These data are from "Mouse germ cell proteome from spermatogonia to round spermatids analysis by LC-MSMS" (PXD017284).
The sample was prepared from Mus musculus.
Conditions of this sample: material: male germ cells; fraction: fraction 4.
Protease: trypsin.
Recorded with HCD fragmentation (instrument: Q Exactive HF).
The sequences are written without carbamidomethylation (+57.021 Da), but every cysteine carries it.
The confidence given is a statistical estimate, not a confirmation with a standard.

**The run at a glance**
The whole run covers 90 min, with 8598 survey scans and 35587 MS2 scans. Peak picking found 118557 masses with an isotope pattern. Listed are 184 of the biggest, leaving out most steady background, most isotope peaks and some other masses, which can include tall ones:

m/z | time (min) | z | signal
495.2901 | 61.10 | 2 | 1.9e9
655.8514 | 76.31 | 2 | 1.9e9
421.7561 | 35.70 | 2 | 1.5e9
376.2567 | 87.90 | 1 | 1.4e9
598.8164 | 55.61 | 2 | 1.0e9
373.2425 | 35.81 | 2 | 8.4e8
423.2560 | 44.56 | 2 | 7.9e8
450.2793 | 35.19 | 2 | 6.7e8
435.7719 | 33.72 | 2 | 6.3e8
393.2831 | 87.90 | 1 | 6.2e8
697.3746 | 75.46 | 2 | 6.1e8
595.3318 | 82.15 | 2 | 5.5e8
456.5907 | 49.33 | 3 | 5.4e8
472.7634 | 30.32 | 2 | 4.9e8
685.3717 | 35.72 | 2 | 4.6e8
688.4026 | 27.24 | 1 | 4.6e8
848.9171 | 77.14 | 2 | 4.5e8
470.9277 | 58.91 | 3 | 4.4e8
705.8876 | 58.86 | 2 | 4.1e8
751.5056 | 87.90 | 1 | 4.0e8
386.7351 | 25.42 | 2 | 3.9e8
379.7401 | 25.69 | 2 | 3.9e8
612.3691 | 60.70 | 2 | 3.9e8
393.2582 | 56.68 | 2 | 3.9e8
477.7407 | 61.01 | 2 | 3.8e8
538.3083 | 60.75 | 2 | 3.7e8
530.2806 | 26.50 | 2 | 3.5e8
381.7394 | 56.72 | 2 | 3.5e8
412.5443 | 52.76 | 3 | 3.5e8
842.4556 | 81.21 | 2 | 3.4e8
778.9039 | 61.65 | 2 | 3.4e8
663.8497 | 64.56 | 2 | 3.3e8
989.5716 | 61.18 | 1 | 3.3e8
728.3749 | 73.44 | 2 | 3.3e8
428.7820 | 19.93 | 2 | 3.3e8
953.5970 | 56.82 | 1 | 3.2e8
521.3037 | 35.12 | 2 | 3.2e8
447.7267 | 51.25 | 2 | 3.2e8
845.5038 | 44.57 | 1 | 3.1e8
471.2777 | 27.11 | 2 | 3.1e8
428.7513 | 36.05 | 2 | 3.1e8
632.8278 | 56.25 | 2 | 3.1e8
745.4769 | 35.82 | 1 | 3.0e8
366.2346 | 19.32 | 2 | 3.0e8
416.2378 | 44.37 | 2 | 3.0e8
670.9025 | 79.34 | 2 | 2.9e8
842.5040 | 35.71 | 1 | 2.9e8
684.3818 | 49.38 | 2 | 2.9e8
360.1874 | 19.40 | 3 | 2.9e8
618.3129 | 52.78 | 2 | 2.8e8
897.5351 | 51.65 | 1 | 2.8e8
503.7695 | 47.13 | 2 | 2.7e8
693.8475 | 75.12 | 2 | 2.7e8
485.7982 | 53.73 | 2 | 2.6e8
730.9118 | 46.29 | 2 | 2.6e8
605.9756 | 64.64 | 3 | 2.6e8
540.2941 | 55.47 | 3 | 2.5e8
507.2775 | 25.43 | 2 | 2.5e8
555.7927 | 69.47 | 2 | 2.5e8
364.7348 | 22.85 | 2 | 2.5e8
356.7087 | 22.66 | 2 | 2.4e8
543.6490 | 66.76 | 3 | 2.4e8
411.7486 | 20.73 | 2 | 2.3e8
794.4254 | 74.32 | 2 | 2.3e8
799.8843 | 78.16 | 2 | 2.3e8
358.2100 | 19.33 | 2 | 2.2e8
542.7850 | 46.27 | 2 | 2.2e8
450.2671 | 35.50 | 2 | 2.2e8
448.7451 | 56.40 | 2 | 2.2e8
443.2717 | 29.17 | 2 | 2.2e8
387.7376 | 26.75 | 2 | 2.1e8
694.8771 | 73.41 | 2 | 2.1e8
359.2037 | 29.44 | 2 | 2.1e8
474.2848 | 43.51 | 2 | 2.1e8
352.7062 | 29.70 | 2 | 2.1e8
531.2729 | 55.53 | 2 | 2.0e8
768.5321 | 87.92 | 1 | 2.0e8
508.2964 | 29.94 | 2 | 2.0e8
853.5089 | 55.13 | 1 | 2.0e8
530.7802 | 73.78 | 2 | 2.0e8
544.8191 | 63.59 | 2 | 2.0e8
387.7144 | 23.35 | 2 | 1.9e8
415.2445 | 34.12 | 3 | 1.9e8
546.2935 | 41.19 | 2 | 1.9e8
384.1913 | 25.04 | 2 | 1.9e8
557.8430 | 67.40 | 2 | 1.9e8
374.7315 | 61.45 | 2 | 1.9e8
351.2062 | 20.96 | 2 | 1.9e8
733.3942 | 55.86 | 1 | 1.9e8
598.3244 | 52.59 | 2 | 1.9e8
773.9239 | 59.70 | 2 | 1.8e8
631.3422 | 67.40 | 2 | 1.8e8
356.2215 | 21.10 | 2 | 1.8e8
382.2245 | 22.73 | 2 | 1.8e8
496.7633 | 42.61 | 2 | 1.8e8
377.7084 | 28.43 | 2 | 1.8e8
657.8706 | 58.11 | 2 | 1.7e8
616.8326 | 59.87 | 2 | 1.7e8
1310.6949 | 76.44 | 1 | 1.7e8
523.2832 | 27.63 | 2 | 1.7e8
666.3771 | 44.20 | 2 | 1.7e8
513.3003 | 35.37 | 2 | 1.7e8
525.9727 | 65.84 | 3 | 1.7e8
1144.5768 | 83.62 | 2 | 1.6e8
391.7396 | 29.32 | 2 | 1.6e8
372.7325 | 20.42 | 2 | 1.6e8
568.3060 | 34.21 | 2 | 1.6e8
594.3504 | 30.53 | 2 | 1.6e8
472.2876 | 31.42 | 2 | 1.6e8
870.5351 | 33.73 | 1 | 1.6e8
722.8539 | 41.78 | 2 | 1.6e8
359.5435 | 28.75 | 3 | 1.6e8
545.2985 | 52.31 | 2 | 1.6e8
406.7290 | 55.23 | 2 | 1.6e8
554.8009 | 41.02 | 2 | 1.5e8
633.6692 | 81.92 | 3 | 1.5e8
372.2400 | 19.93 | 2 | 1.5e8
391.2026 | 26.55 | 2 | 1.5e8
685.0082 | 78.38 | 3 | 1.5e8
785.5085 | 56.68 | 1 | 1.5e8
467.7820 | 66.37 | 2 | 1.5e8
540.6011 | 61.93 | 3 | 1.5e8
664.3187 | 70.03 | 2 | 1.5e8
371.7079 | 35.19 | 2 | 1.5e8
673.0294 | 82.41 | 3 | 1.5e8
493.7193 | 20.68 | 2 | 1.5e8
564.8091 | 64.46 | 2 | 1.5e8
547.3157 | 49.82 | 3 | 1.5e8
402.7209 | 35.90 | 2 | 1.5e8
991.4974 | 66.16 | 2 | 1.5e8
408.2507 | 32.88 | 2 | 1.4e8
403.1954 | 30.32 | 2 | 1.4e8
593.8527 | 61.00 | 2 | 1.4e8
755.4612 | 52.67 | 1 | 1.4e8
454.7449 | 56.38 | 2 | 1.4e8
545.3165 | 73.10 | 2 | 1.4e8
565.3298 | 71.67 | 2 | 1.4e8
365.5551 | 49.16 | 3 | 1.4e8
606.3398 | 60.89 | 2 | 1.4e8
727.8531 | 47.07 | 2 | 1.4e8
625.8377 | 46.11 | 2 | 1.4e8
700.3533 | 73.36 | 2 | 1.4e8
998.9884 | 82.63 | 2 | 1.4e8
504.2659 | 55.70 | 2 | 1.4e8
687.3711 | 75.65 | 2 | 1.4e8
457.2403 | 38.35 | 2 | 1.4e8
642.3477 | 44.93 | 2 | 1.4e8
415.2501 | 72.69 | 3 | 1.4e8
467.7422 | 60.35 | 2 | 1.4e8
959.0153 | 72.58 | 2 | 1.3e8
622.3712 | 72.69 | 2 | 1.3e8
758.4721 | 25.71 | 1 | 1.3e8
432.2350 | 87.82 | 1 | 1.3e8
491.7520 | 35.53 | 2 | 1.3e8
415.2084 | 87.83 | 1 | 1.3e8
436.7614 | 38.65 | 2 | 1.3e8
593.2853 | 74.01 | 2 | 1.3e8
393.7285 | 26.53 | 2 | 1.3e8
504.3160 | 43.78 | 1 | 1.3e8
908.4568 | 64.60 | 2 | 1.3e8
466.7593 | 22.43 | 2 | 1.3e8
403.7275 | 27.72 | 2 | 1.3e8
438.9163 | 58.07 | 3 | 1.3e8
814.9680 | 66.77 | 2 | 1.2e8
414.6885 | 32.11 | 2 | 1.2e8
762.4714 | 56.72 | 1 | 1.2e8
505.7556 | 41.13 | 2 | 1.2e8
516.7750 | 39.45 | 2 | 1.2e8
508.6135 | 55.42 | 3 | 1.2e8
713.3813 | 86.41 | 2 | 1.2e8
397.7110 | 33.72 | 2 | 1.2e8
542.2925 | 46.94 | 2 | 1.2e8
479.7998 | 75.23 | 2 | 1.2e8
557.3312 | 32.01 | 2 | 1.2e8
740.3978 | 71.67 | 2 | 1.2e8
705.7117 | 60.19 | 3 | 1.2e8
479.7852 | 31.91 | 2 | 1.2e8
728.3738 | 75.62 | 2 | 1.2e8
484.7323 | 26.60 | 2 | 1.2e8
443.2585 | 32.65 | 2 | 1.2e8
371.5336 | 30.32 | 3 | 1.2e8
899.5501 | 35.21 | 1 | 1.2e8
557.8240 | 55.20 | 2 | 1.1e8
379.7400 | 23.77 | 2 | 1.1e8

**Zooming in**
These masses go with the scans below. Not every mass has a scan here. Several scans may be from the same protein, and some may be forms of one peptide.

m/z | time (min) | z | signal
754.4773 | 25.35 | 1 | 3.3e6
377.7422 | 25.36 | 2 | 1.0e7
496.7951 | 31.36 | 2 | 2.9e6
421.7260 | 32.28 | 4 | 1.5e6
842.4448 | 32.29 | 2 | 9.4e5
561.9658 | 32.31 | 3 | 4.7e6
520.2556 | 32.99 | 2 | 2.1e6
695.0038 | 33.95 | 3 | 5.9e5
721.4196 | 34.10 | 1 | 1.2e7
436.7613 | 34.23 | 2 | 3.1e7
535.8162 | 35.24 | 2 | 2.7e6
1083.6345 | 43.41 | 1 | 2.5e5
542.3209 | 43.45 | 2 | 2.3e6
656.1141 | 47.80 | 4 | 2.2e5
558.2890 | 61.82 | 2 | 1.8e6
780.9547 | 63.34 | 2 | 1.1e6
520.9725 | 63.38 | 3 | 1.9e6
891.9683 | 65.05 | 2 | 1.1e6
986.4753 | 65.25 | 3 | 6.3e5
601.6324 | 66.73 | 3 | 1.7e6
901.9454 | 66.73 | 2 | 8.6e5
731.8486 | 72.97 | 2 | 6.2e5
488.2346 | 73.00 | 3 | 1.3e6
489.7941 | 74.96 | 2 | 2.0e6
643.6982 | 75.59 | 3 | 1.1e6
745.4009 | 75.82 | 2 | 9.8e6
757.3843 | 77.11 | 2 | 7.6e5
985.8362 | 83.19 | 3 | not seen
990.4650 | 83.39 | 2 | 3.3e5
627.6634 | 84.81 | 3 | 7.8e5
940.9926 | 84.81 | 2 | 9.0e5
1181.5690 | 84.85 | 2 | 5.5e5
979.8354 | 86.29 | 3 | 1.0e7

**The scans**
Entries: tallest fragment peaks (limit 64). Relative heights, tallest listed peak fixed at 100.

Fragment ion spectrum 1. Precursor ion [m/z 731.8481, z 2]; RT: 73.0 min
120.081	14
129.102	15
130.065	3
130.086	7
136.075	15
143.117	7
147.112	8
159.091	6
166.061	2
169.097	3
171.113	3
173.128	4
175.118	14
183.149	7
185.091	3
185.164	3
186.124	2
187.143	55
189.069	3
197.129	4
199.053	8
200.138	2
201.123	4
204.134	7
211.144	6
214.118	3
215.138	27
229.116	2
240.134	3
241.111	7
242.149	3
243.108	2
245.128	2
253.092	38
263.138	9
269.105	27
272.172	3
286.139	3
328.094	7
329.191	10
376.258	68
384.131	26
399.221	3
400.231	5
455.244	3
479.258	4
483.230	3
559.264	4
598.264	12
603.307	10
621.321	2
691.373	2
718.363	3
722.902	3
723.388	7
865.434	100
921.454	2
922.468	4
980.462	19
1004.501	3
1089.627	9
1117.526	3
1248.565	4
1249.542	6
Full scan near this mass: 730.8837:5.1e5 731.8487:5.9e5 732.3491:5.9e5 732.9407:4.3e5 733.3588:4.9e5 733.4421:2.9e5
Peaks accounted for:
263.14  y2
621.32  y5
865.43  y7
980.46  y8
1117.53  y9
559.26  y9 2+
1248.57  y10
215.14  b2
598.26  b5
245.13  y2-H2O
197.13  b2-H2O
187.14  a2
384.13  internal-MHD
603.31  internal-PFAMR
120.08  F immonium
Assignment: TIMHDPFAMRPF
Conf.: 99%
From: Phosphoenolpyruvate carboxykinase [GTP], mitochondrial (Pck2, Q8BH04)

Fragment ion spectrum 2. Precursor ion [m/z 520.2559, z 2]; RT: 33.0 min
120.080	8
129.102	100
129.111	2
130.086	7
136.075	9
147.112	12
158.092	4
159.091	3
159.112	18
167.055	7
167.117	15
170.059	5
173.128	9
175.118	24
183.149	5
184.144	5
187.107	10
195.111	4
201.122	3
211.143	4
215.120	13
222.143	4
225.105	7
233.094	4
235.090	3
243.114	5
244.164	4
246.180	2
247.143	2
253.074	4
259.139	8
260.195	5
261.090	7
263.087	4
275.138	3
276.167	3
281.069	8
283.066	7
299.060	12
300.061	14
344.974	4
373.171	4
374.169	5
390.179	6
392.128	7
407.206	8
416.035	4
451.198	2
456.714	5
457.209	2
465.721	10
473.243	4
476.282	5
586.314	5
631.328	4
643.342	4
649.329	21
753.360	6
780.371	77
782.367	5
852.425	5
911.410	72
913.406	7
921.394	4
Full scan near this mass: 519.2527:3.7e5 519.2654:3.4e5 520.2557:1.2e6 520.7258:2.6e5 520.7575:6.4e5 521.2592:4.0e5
Peaks accounted for:
175.12  y1
276.17  y2
407.21  y3
649.33  y5
780.37  y6
911.41  y7
158.09  y1-NH3
259.14  y2-NH3
390.18  y3-NH3
243.11  b2-NH3
373.17  b3-H2O
392.13  internal-MME
129.11  R immonium
Assignment: KMMEIMTR
Conf.: 99%
From: Small ribosomal subunit protein eS1 (Rps3a, P97351)

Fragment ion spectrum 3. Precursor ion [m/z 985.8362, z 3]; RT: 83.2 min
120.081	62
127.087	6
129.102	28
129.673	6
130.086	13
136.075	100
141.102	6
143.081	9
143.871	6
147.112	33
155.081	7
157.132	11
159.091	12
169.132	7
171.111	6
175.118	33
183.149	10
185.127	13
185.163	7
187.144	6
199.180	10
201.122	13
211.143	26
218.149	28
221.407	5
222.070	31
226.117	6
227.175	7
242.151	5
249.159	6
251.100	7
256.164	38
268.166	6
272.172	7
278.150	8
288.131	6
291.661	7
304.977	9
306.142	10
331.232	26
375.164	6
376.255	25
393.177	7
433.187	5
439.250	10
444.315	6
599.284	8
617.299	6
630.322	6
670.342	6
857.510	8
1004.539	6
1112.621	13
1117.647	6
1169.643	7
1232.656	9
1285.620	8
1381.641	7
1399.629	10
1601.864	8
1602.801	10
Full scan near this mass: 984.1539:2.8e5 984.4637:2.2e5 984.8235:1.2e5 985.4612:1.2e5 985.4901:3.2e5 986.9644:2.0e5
Peaks accounted for:
147.11  y1
218.15  y2
331.23  y3
444.32  y4
857.51  y8
1004.54  y9
1232.66  y11
143.08  b2
306.14  b3
393.18  b4
129.10  y1-H2O
130.09  y1-NH3
201.12  y2-NH3
288.13  b3-H2O
375.16  b4-H2O
278.15  a3
157.13  internal-AL-CO
183.15  internal-PL-CO
185.13  internal-AL
199.18  internal-LL-CO
211.14  internal-PL
227.18  internal-LL
251.10  internal-YS
439.25  internal-PLLD
120.08  F immonium
136.08  Y immonium
Assignment: AAYSFYNIHTETPLLDLM[Oxidation]NDALIIAK picked at isotope +2
Conf.: 90%
From: Glycylpeptide N-tetradecanoyltransferase 2 (Nmt2, O70311)

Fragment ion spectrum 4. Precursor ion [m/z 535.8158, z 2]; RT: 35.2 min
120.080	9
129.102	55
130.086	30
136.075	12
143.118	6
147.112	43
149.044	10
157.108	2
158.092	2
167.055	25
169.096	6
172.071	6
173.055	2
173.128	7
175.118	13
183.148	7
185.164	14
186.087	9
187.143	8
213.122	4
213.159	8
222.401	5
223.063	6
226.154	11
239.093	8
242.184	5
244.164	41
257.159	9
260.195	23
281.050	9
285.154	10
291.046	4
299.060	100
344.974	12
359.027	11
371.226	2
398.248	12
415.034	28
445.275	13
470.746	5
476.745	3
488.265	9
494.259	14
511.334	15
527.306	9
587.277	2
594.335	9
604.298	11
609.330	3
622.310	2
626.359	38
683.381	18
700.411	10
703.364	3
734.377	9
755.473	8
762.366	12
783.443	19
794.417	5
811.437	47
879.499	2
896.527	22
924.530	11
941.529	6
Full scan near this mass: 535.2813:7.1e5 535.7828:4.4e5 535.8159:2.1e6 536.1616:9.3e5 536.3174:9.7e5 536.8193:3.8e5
Peaks accounted for:
147.11  y1
260.20  y2
445.28  y4
398.25  b4
511.33  b5
626.36  b6
683.38  b7
811.44  b8
924.53  b9
129.10  y1-H2O
130.09  y1-NH3
242.18  y2-H2O
371.23  y3-NH3
609.33  b6-NH3
794.42  b8-NH3
783.44  a8
896.53  a9
527.31  parent-NH3 2+
Assignment: RGLALDGQLK
Conf.: 99%
From: Beta-arrestin-2 (Arrb2, Q91YI4)

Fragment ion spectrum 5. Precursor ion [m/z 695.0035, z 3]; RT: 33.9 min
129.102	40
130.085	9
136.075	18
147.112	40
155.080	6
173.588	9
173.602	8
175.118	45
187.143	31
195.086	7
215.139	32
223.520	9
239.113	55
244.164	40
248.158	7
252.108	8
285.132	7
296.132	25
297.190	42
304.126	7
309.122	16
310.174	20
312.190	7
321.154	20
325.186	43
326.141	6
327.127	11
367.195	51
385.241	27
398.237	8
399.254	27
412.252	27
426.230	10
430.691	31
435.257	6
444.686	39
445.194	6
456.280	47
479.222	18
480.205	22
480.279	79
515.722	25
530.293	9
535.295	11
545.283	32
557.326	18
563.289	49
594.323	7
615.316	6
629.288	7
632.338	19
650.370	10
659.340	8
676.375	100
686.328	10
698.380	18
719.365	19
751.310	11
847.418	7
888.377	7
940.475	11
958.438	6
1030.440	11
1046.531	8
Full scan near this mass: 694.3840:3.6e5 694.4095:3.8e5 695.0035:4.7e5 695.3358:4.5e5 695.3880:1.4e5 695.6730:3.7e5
Peaks accounted for:
147.11  y1
244.16  y2
412.25  y4
698.38  y7
940.48  y9
751.31  b7
888.38  b8
444.69  b8 2+
480.21  b9 2+
1030.44  b10
515.72  b10 2+
629.29  b12 2+
129.10  y1-H2O
130.09  y1-NH3
297.19  y3-H2O
594.32  y6-NH3
Assignment: [Gln->pyro-Glu]-QSPFHGNHAAINQSQAPAPK
Conf.: 99%
From: Protein FAM117B (Fam117b, Q3U3E2)

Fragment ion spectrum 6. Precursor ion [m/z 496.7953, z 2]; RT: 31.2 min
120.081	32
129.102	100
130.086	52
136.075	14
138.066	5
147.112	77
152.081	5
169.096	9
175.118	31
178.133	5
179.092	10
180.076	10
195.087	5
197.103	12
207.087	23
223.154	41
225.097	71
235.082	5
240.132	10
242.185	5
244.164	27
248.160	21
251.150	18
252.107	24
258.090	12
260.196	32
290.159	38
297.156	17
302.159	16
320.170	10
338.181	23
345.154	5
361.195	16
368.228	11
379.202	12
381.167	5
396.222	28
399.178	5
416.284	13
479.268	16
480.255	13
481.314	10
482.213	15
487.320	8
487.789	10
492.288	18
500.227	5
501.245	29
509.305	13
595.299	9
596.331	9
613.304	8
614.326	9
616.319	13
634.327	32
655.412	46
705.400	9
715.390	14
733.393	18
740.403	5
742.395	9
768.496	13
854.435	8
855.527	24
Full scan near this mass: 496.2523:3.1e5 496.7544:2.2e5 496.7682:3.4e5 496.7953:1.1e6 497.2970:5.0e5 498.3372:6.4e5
Peaks accounted for:
147.11  y1
260.20  y2
416.28  y4
487.32  y5
244.16  y5 2+
655.41  y7
768.50  y8
855.53  y9
225.10  b2
338.18  b3
634.33  b7
733.39  b8
129.10  y1-H2O
130.09  y1-NH3
242.19  y2-H2O
207.09  b2-H2O
320.17  b3-H2O
616.32  b7-H2O
715.39  b8-H2O
197.10  a2
705.40  a8
487.79  parent-H2O 2+
169.10  internal-PA
240.13  internal-PAA
297.16  internal-PAAG
396.22  internal-PAAGV
509.31  internal-PAAGVL
Assignment: HSLPAAGVLK
Conf.: 99%
From: FYVE, RhoGEF and PH domain-containing protein 6 (Fgd6, Q69ZL1)

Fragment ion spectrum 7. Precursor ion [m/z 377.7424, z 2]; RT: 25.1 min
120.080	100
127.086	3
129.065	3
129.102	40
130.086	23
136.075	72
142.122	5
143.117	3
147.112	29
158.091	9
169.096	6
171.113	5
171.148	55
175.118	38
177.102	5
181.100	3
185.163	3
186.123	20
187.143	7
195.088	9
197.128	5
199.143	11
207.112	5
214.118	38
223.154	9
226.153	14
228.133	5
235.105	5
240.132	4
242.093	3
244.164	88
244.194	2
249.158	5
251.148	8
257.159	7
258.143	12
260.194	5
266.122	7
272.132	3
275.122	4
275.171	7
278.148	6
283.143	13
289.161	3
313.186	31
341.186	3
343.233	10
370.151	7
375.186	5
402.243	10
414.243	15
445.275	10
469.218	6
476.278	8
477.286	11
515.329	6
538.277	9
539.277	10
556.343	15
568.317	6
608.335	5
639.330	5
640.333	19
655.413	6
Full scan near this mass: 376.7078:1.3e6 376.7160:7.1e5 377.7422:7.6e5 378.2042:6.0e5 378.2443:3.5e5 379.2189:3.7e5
Peaks accounted for:
147.11  y1
244.16  y2
343.23  y3
556.34  y5
655.41  y6
199.14  b2
313.19  b3
129.10  y1-H2O
130.09  y1-NH3
226.15  y2-H2O
171.15  a2
Assignment: VVNVVPK
Conf.: 99%
From: Periphilin-1 (Pphln1, Q8K2H1)

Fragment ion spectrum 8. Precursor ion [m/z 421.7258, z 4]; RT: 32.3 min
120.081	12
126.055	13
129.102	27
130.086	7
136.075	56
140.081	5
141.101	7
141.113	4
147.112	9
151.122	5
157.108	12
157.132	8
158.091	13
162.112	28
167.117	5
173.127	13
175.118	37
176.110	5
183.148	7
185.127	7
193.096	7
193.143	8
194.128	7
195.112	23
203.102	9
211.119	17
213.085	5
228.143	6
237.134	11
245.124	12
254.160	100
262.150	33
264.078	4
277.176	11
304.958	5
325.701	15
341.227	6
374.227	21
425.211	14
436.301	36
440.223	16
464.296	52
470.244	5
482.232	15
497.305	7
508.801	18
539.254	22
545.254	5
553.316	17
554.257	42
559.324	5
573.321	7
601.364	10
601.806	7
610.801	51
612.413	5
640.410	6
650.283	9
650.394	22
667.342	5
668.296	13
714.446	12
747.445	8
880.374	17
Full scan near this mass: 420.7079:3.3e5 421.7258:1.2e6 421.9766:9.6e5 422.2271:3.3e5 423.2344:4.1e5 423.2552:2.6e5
Peaks accounted for:
175.12  y1
262.15  y2
425.21  y3
482.23  y4
539.25  y5
668.30  y6
880.37  y8
554.26  y10 2+
610.80  y11 2+
667.34  y12 2+
254.16  b2
176.11  b3 2+
464.30  b4
508.80  b9 2+
573.32  b10 2+
157.11  y1-H2O
158.09  y1-NH3
245.12  y2-NH3
650.28  y6-H2O
545.25  y10-H2O 2+
237.13  b2-NH3
436.30  a4
157.13  internal-LA-CO
167.12  internal-PP-CO
185.13  internal-LA
195.11  internal-PP
213.09  internal-PD
228.14  internal-AR
341.23  internal-LAR
440.22  internal-ARPD
136.08  Y immonium
Assignment: RPPLLARPDEGGYSR
Conf.: 99%
From: Periphilin-1 (Pphln1, Q8K2H1)

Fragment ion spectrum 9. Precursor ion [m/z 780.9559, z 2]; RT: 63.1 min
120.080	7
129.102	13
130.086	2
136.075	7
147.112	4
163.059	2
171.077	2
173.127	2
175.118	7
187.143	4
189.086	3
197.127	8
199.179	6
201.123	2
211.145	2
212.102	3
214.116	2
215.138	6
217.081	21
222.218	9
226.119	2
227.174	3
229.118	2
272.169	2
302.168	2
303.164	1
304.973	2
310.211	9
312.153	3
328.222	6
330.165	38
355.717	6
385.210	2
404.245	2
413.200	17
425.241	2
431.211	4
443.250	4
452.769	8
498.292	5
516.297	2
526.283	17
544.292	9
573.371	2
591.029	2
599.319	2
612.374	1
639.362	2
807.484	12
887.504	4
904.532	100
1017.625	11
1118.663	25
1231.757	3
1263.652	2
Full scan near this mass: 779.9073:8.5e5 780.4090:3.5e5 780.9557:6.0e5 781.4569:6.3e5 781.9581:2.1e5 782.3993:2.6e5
Peaks accounted for:
175.12  y1
573.37  y5
807.48  y7
404.25  y7 2+
904.53  y8
452.77  y8 2+
1017.63  y9
1118.66  y10
1231.76  y11
217.08  b2
330.17  b3
443.25  b4
544.29  b5
887.50  y8-NH3
312.15  b3-H2O
425.24  b4-H2O
526.28  b5-H2O
639.36  b6-H2O
189.09  a2
302.17  a3
173.13  internal-VT-CO
187.14  internal-IT-CO
197.13  internal-IT-H2O
199.18  internal-LI-CO
201.12  internal-VT
211.15  internal-LP
215.14  internal-IT
227.17  internal-LI
229.12  internal-DL
310.21  internal-LIT-H2O
328.22  internal-LIT
Assignment: TDLITLPPHVTVVR
Conf.: 99%
From: Leucine-rich repeat-containing protein 47 (Lrrc47, Q505F5)

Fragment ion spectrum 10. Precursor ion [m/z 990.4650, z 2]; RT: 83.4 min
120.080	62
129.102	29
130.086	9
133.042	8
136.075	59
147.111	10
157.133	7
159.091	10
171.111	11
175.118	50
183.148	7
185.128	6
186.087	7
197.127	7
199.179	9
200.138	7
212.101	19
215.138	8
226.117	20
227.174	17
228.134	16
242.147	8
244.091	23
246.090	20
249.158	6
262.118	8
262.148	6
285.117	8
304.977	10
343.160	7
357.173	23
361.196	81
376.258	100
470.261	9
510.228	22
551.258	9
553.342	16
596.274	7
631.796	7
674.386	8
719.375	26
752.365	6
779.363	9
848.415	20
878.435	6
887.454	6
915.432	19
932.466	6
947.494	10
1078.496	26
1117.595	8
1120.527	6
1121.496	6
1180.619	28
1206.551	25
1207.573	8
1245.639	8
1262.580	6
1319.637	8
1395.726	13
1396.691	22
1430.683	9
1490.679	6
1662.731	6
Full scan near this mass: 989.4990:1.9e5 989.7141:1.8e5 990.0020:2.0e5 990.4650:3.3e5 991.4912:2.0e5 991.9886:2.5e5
Peaks accounted for:
175.12  y1
361.20  y2
752.37  y5
915.43  y6
1078.50  y7
1206.55  y8
1319.64  y9
1662.73  y13
228.13  internal-GIG
343.16  internal-GIGD
120.08  F immonium
136.08  Y immonium
159.09  W immonium
Assignment: FGIGDGNLQYYLYN[Deamidated]WR
Conf.: 98%
From: Glycylpeptide N-tetradecanoyltransferase 2 (Nmt2, O70311)

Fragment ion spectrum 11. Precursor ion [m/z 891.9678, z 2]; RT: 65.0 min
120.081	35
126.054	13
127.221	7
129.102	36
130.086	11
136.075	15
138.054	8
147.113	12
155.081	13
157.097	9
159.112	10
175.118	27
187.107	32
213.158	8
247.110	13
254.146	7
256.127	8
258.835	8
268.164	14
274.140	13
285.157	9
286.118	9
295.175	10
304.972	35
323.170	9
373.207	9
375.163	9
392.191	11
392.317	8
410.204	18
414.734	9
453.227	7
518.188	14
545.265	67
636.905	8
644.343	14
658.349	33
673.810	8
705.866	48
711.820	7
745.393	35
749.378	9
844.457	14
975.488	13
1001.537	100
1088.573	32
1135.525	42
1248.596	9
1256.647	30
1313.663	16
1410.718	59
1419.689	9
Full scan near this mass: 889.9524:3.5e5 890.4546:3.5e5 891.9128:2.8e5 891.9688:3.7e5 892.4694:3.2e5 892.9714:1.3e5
Peaks accounted for:
175.12  y1
545.27  y5
658.35  y6
1001.54  y9
1088.57  y10
1256.65  y12
1313.66  y13
1410.72  y14
705.87  y14 2+
749.38  y15 2+
187.11  b2
373.21  b4
268.16  b3-H2O
159.11  a2
155.08  internal-PG
213.16  internal-VL
256.13  internal-PAS
274.14  internal-SVS
323.17  internal-PGPA
410.20  internal-PGPAS
120.08  F immonium
Assignment: VSVSPGPASPFVLPEGSR
Conf.: 99%
From: tRNA pseudouridine synthase-like 1 (Pusl1, A2ADA5)

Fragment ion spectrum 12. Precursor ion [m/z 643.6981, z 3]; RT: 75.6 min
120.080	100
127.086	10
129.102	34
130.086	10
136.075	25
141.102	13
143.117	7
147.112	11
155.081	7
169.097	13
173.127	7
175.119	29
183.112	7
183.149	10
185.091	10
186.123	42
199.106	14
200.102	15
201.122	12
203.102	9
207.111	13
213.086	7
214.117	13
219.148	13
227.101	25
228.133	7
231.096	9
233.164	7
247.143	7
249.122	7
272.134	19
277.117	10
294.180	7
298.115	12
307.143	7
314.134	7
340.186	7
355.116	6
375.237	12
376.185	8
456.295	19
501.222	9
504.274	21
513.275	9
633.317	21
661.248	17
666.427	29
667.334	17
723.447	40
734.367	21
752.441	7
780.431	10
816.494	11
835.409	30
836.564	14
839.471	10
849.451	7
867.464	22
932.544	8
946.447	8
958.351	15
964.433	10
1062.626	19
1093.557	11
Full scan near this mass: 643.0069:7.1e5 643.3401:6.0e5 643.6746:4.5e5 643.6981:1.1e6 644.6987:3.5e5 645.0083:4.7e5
Peaks accounted for:
175.12  y1
456.30  y4
666.43  y6
723.45  y7
1062.63  y10
272.13  b2
513.28  b5
780.43  b8
867.46  b9
1093.56  b11
849.45  b9-H2O
752.44  a8
839.47  a9
314.13  internal-SPE
340.19  internal-PEL
Assignment: RN[Deamidated]ALGPGLSPELGPLPALR
Conf.: 90%
From: Leucine-rich repeat-containing protein 47 (Lrrc47, Q505F5)

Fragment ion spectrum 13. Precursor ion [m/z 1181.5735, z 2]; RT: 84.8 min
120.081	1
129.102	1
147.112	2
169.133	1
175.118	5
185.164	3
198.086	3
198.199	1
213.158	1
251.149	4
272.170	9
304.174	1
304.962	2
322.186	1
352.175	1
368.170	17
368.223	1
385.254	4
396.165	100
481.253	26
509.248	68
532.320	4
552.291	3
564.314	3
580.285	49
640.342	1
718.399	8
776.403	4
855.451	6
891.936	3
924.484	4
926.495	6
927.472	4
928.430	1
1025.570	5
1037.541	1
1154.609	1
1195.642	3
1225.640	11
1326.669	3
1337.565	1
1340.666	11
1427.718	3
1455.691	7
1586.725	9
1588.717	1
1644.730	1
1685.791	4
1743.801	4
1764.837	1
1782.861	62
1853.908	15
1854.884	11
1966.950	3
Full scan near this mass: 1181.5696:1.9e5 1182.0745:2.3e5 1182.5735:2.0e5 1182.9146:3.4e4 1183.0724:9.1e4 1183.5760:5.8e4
Peaks accounted for:
175.12  y1
272.17  y2
385.25  y3
532.32  y4
718.40  y5
855.45  y6
926.50  y7
1025.57  y8
1154.61  y9
1225.64  y10
1340.67  y11
1455.69  y12
1586.73  y13
1685.79  y14
1782.86  y15
891.94  y15 2+
1853.91  y16
1966.95  y17
396.17  b3
509.25  b4
580.29  b5
776.40  b7
1337.57  b12
1644.73  b15
368.22  y3-NH3
1764.84  y15-H2O
368.17  a3
481.25  a4
552.29  a5
251.15  internal-HL
322.19  internal-HLA
120.08  F immonium
Assignment: [Gln->pyro-Glu]-QFHLAPVMDDAEVAHWFLPR
Conf.: 99%
From: Glycylpeptide N-tetradecanoyltransferase 2 (Nmt2, O70311)

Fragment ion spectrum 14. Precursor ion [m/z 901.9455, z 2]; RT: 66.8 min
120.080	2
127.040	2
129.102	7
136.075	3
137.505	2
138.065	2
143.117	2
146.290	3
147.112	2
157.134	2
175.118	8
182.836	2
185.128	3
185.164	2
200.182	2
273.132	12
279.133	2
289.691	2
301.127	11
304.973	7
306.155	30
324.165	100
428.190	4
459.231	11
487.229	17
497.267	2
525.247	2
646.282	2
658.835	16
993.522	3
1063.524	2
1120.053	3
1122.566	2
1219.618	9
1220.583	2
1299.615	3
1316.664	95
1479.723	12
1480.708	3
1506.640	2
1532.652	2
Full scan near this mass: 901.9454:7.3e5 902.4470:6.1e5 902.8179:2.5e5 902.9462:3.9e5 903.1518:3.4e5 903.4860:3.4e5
Peaks accounted for:
175.12  y1
993.52  y9
497.27  y9 2+
1122.57  y10
1219.62  y11
1316.66  y12
658.84  y12 2+
1479.72  y13
324.17  b3
487.23  b4
306.16  b3-H2O
459.23  a4
273.13  internal-HY-CO
301.13  internal-HY
136.08  Y immonium
Assignment: SVHYPPETASIMLMAR
Conf.: 90%
From: Protein-lysine N-trimethyltransferase SMYD5 (Smyd5, Q3TYX3)

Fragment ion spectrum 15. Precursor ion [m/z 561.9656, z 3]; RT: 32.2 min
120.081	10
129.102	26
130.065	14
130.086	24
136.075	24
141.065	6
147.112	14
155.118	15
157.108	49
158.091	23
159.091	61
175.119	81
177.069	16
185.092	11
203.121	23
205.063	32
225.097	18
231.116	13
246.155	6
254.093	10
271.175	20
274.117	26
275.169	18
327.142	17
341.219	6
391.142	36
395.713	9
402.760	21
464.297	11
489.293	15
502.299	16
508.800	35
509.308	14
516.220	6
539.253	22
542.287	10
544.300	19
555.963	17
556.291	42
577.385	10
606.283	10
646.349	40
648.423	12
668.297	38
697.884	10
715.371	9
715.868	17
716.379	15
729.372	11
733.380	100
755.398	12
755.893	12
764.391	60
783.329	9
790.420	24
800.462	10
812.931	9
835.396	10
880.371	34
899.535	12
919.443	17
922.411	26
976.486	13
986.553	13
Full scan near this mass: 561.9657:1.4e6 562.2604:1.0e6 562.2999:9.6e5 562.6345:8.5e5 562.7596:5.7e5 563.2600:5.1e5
Same neutral mass as scan 8, at another charge and at about the same time. Shared peaks include that scan's b4, b9 2+, y1, y5, y6 and y8.
Peaks accounted for:
175.12  y1
539.25  y5
668.30  y6
783.33  y7
880.37  y8
715.87  y13 2+
764.39  y14 2+
464.30  b4
577.39  b5
648.42  b6
402.76  b7 2+
508.80  b9 2+
755.40  b14 2+
157.11  y1-H2O
158.09  y1-NH3
755.89  y14-NH3 2+
555.96  parent-H2O 3+
556.29  parent-NH3 3+
136.08  Y immonium
Assignment: RPPLLARPDEGGYSR
Conf.: 99%
From: Periphilin-1 (Pphln1, Q8K2H1)
Probable co-eluting peptide: M[Oxidation]GWSGSGGLGAK (2+), giving y1 147.11, b2 205.06, y3 275.17, b3 391.14, y6 502.30, y8 646.35, y9 733.38, y11 976.49

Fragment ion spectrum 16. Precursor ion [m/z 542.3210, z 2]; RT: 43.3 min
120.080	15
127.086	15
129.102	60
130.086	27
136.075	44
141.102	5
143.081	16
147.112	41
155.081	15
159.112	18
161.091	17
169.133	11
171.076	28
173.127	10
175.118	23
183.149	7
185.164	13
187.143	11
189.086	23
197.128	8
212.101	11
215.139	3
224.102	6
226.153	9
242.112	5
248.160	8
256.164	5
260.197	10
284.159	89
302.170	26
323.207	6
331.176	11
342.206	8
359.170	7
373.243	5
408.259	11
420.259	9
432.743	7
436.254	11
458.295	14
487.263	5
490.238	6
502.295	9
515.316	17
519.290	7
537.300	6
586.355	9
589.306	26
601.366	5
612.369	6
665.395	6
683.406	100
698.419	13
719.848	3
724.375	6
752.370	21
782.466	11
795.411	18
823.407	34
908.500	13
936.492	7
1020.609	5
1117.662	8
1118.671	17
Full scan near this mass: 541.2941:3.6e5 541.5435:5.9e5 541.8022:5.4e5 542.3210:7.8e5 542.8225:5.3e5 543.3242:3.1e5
Peaks accounted for:
147.11  y1
248.16  y2
458.30  y4
515.32  y5
586.36  y6
683.41  y7
342.21  y7 2+
782.47  y8
189.09  b2
302.17  b3
129.10  y1-H2O
130.09  y1-NH3
665.40  y7-H2O
171.08  b2-H2O
284.16  b3-H2O
161.09  a2
127.09  internal-GP-CO
155.08  internal-GP
169.13  internal-VP-CO
187.14  internal-TL-CO
197.13  internal-VP
215.14  internal-TL
436.25  internal-PAGPI
537.30  internal-PAGPIT
Assignment: STLVPAGPITK
Conf.: 99%
From: Protein FAM117B (Fam117b, Q3U3E2)

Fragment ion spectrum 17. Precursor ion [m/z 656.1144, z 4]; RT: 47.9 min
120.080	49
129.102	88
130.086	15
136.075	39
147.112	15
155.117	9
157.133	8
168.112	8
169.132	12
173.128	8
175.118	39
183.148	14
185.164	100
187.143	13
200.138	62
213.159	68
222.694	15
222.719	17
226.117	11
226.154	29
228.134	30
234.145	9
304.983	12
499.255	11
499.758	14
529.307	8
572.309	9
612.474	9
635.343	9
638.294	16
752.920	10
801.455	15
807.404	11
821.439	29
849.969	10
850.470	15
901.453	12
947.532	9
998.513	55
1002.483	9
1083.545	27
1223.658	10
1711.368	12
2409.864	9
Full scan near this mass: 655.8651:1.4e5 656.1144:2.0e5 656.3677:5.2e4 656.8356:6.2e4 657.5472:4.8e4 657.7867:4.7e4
Peaks accounted for:
175.12  y1
529.31  y5
901.45  y9
998.51  y10
499.76  y10 2+
1223.66  y12
752.92  y15 2+
801.46  y16 2+
849.97  y17 2+
213.16  b2
185.16  a2
850.47  y17 2+ isotope
Assignment: LVGTNN[Deamidated]KPPPPPIAPKPDIGSASVPR picked at isotope +1
Conf.: 45%
Other possibilities: LVGTN[Deamidated]NKPPPPPIAPKPDIGSASVPR picked at isotope +1 40%
From: FYVE, RhoGEF and PH domain-containing protein 6 (Fgd6, Q69ZL1)

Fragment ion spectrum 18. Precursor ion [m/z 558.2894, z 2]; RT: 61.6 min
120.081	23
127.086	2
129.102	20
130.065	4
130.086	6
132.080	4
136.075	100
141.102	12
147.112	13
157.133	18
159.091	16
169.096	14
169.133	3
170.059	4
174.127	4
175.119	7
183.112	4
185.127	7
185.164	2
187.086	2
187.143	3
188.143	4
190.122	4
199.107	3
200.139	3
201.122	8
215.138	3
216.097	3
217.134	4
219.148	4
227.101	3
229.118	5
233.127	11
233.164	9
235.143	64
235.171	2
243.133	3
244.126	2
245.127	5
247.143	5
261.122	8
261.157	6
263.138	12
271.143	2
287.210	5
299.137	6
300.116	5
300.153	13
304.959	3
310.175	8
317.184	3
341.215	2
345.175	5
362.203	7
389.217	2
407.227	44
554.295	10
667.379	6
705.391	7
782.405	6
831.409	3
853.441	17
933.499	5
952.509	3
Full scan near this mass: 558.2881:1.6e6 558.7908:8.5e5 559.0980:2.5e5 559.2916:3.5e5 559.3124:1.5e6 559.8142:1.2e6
Peaks accounted for:
147.11  y1
310.18  y2
407.23  y3
554.30  y4
667.38  y5
782.41  y6
853.44  y7
952.51  y8
263.14  b2
129.10  y1-H2O
130.09  y1-NH3
389.22  y3-H2O
245.13  b2-H2O
235.14  a2
201.12  internal-N[Deamidated]L-CO
229.12  internal-N[Deamidated]L
233.13  internal-PY-CO
233.16  internal-LF-CO
261.12  internal-PY
261.16  internal-LF
300.15  internal-AN[Deamidated]L
120.08  F immonium
136.08  Y immonium
Assignment: YVAN[Deamidated]LFPYK
Conf.: 99%
From: Inorganic pyrophosphatase (Ppa1, Q9D819)

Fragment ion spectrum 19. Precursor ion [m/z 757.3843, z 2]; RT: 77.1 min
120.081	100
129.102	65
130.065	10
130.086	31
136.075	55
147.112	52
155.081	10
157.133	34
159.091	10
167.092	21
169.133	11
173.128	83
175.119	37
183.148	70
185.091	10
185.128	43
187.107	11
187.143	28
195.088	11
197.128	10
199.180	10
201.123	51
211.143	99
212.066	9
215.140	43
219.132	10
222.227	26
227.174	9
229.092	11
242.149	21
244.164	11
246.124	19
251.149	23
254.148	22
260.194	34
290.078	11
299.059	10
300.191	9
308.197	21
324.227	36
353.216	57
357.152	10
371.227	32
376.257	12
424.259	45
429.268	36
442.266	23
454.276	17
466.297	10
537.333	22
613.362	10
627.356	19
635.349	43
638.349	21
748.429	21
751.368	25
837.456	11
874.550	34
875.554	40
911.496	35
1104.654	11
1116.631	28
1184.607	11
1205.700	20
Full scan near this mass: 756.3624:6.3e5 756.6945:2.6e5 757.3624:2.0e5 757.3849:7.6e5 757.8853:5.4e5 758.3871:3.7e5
Peaks accounted for:
147.11  y1
260.19  y2
635.35  y6
748.43  y7
911.50  y8
1184.61  y10
201.12  b2
129.10  y1-H2O
130.09  y1-NH3
173.13  a2
229.09  internal-GGN
120.08  F immonium
136.08  Y immonium
Assignment: SLECLYLGGNFIK
Conf.: 99%
From: Leucine-rich repeat-containing protein 58 (Lrrc58, Q3UGP9)

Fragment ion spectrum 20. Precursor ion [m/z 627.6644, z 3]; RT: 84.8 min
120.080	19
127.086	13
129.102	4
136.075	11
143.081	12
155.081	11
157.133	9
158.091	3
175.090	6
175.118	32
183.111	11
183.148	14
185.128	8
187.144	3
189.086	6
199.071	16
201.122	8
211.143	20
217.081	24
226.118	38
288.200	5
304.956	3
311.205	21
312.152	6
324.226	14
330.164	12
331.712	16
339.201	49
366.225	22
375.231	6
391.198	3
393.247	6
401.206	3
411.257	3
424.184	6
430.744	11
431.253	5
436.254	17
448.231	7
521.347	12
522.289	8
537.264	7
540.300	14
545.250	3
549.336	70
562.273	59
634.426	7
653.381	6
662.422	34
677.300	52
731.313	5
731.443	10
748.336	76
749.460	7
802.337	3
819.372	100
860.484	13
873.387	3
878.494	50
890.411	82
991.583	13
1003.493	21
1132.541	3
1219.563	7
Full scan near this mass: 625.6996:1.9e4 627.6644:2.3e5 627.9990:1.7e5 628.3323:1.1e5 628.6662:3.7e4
Peaks accounted for:
175.12  y1
288.20  y2
448.23  y3
562.27  y4
677.30  y5
748.34  y6
819.37  y7
890.41  y8
1003.49  y9
1132.54  y10
1219.56  y11
155.08  b2
226.12  b3
339.20  b4
436.25  b5
549.34  b6
662.42  b7
878.49  b9
991.58  b10
158.09  y1-NH3
545.25  y4-NH3
731.31  y6-NH3
873.39  y8-NH3
731.44  b8-H2O
860.48  b9-H2O
127.09  a2
311.21  a4
634.43  a7
143.08  internal-AA
157.13  internal-AL-CO
183.11  internal-LS-H2O
183.15  internal-LP-CO
185.13  internal-AL
189.09  internal-SE-CO
199.07  internal-SE-H2O
201.12  internal-LS
211.14  internal-LP
217.08  internal-SE
312.15  internal-LSE-H2O
324.23  internal-LPL
330.16  internal-LSE
411.26  internal-PLLS
540.30  internal-PLLSE
653.38  internal-PLLSEL
Assignment: PGALPLLSELAAADNCLR
Conf.: 99%
From: Leucine-rich repeat-containing protein 47 (Lrrc47, Q505F5)

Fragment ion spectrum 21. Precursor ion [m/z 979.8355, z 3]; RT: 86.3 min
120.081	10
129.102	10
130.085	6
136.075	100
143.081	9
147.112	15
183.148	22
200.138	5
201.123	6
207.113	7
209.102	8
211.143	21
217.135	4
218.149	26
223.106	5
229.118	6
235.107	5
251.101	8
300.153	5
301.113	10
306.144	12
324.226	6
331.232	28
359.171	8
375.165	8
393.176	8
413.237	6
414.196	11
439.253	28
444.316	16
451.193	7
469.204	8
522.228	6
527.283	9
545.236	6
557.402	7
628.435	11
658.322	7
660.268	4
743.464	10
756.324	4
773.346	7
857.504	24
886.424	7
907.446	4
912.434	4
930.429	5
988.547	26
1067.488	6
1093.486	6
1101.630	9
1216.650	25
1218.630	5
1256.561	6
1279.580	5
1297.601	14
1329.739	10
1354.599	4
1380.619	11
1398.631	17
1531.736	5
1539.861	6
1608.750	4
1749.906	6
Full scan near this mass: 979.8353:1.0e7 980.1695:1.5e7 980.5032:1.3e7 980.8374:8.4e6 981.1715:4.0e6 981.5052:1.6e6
Peaks accounted for:
147.11  y1
218.15  y2
331.23  y3
444.32  y4
557.40  y5
628.44  y6
743.46  y7
857.50  y8
988.55  y9
1101.63  y10
1216.65  y11
1329.74  y12
1539.86  y14
143.08  b2
306.14  b3
393.18  b4
930.43  b8
1067.49  b9
1398.63  b12
1608.75  b14
129.10  y1-H2O
130.09  y1-NH3
200.14  y2-H2O
201.12  y2-NH3
375.17  b4-H2O
522.23  b5-H2O
1279.58  b11-H2O
1380.62  b12-H2O
183.15  internal-PL-CO
207.11  internal-AY-CO
211.14  internal-PL
223.11  internal-YS-CO
229.12  internal-LD
235.11  internal-AY
251.10  internal-YS
300.15  internal-DAL
301.11  internal-NDA
324.23  internal-PLL
359.17  internal-LMN
413.24  internal-DALI
414.20  internal-NDAL
439.25  internal-PLLD
469.20  internal-AYSF
120.08  F immonium
136.08  Y immonium
Assignment: AAYSFYNIHTETPLLDLMNDALIIAK
Conf.: 99%
From: Glycylpeptide N-tetradecanoyltransferase 2 (Nmt2, O70311)

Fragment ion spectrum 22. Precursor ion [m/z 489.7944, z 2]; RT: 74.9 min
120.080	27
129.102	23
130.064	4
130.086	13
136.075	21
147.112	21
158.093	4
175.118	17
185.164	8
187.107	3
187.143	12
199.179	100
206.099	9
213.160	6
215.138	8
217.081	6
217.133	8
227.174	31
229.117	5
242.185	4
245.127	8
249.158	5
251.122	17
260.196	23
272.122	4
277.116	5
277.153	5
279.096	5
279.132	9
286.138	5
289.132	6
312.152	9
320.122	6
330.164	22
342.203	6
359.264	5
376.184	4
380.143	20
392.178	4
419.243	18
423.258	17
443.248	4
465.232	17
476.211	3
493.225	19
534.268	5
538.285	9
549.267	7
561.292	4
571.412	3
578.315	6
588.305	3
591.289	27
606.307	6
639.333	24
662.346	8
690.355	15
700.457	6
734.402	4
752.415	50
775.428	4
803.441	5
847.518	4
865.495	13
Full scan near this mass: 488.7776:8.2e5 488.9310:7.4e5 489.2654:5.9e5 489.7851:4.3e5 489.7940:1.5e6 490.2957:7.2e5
Peaks accounted for:
147.11  y1
260.20  y2
423.26  y3
538.29  y4
639.33  y5
752.42  y6
865.50  y7
227.17  b2
129.10  y1-H2O
130.09  y1-NH3
242.19  y2-H2O
734.40  y6-H2O
199.18  a2
187.14  internal-LT-CO
215.14  internal-LT
217.08  internal-TD
249.16  internal-YL-CO
277.15  internal-YL
279.10  internal-DY
312.15  internal-LTD-H2O
330.16  internal-LTD
380.14  internal-TDY
392.18  internal-DYL
443.25  internal-LLTD
493.23  internal-LTDY
136.08  Y immonium
Assignment: LLLTDYLK
Conf.: 99%
From: FYVE, RhoGEF and PH domain-containing protein 6 (Fgd6, Q69ZL1)
Probable co-eluting peptide: TKGDFILVGDLMR (3+), giving y1 175.12, y3 419.24, y4 534.27, b5 549.27, y5 591.29, b6 662.35, y6 690.36, b7 775.43, y7 803.44

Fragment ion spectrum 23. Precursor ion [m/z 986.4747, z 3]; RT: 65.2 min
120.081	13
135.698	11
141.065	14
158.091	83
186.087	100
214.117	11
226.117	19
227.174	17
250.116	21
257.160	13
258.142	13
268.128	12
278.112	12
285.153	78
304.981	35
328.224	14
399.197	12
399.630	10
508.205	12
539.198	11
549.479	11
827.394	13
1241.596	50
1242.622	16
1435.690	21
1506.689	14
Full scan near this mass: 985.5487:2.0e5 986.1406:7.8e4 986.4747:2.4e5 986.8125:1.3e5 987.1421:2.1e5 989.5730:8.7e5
Peaks accounted for: -
Assignment: none found

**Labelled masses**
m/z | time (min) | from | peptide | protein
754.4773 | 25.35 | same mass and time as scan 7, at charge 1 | VVNVVPK | Pphln1
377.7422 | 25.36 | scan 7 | VVNVVPK | Pphln1
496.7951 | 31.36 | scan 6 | HSLPAAGVLK | Fgd6
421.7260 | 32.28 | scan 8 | RPPLLARPDEGGYSR | Pphln1
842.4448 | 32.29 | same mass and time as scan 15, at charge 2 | RPPLLARPDEGGYSR | Pphln1
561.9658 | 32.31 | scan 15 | RPPLLARPDEGGYSR | Pphln1
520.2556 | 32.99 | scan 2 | KMMEIMTR | Rps3a
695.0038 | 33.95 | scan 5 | [Gln->pyro-Glu]-QSPFHGNHAAINQSQAPAPK | Fam117b
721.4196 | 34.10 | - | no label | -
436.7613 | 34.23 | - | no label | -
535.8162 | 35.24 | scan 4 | RGLALDGQLK | Arrb2
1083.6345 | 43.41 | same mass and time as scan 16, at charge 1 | STLVPAGPITK | Fam117b
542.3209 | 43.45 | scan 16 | STLVPAGPITK | Fam117b
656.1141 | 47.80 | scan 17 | LVGTNN[Deamidated]KPPPPPIAPKPDIGSASVPR picked at isotope +1 (uncertain) | Fgd6
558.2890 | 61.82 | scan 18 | YVAN[Deamidated]LFPYK | Ppa1
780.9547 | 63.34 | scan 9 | TDLITLPPHVTVVR | Lrrc47
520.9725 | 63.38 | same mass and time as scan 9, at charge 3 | TDLITLPPHVTVVR | Lrrc47
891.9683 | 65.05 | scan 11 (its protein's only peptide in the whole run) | VSVSPGPASPFVLPEGSR | Pusl1 (rests on one peptide)
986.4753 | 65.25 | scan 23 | no label | -
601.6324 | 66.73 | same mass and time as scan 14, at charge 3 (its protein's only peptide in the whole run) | SVHYPPETASIMLMAR | Smyd5 (rests on one peptide)
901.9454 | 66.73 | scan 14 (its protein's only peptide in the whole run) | SVHYPPETASIMLMAR | Smyd5 (rests on one peptide)
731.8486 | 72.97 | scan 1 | TIMHDPFAMRPF | Pck2
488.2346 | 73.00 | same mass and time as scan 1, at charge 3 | TIMHDPFAMRPF | Pck2
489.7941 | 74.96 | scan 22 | LLLTDYLK | Fgd6
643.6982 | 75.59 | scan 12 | RN[Deamidated]ALGPGLSPELGPLPALR | Lrrc47
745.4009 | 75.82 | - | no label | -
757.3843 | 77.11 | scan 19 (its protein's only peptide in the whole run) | SLECLYLGGNFIK | Lrrc58 (rests on one peptide)
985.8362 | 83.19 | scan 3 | AAYSFYNIHTETPLLDLM[Oxidation]NDALIIAK picked at isotope +2 | Nmt2
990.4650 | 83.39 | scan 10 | FGIGDGNLQYYLYN[Deamidated]WR | Nmt2
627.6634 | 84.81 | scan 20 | PGALPLLSELAAADNCLR | Lrrc47
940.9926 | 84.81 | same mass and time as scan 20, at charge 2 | PGALPLLSELAAADNCLR | Lrrc47
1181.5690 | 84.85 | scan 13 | [Gln->pyro-Glu]-QFHLAPVMDDAEVAHWFLPR | Nmt2
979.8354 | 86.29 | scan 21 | AAYSFYNIHTETPLLDLMNDALIIAK | Nmt2

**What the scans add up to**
- Scans 3, 10, 13 and 21: 3 peptides of Glycylpeptide N-tetradecanoyltransferase 2 (Nmt2, O70311). These scans cover residues 392-411, 451-476 and 500-515 of its 529 residues.
- Scans 5 and 16: 2 peptides of Protein FAM117B (Fam117b, Q3U3E2). These scans cover residues 301-331 of its 584 residues.
- Scans 6, 17 and 22: 3 peptides of FYVE, RhoGEF and PH domain-containing protein 6 (Fgd6, Q69ZL1). These scans cover residues 18-43, 481-490 and 994-1001 of its 1399 residues.
- Scans 7, 8 and 15: 2 peptides of Periphilin-1 (Pphln1, Q8K2H1). These scans cover residues 30-36 and 51-65 of its 381 residues.
- Scans 9, 12 and 20: 3 peptides of Leucine-rich repeat-containing protein 47 (Lrrc47, Q505F5). These scans cover residues 86-104, 177-194 and 568-581 of its 581 residues.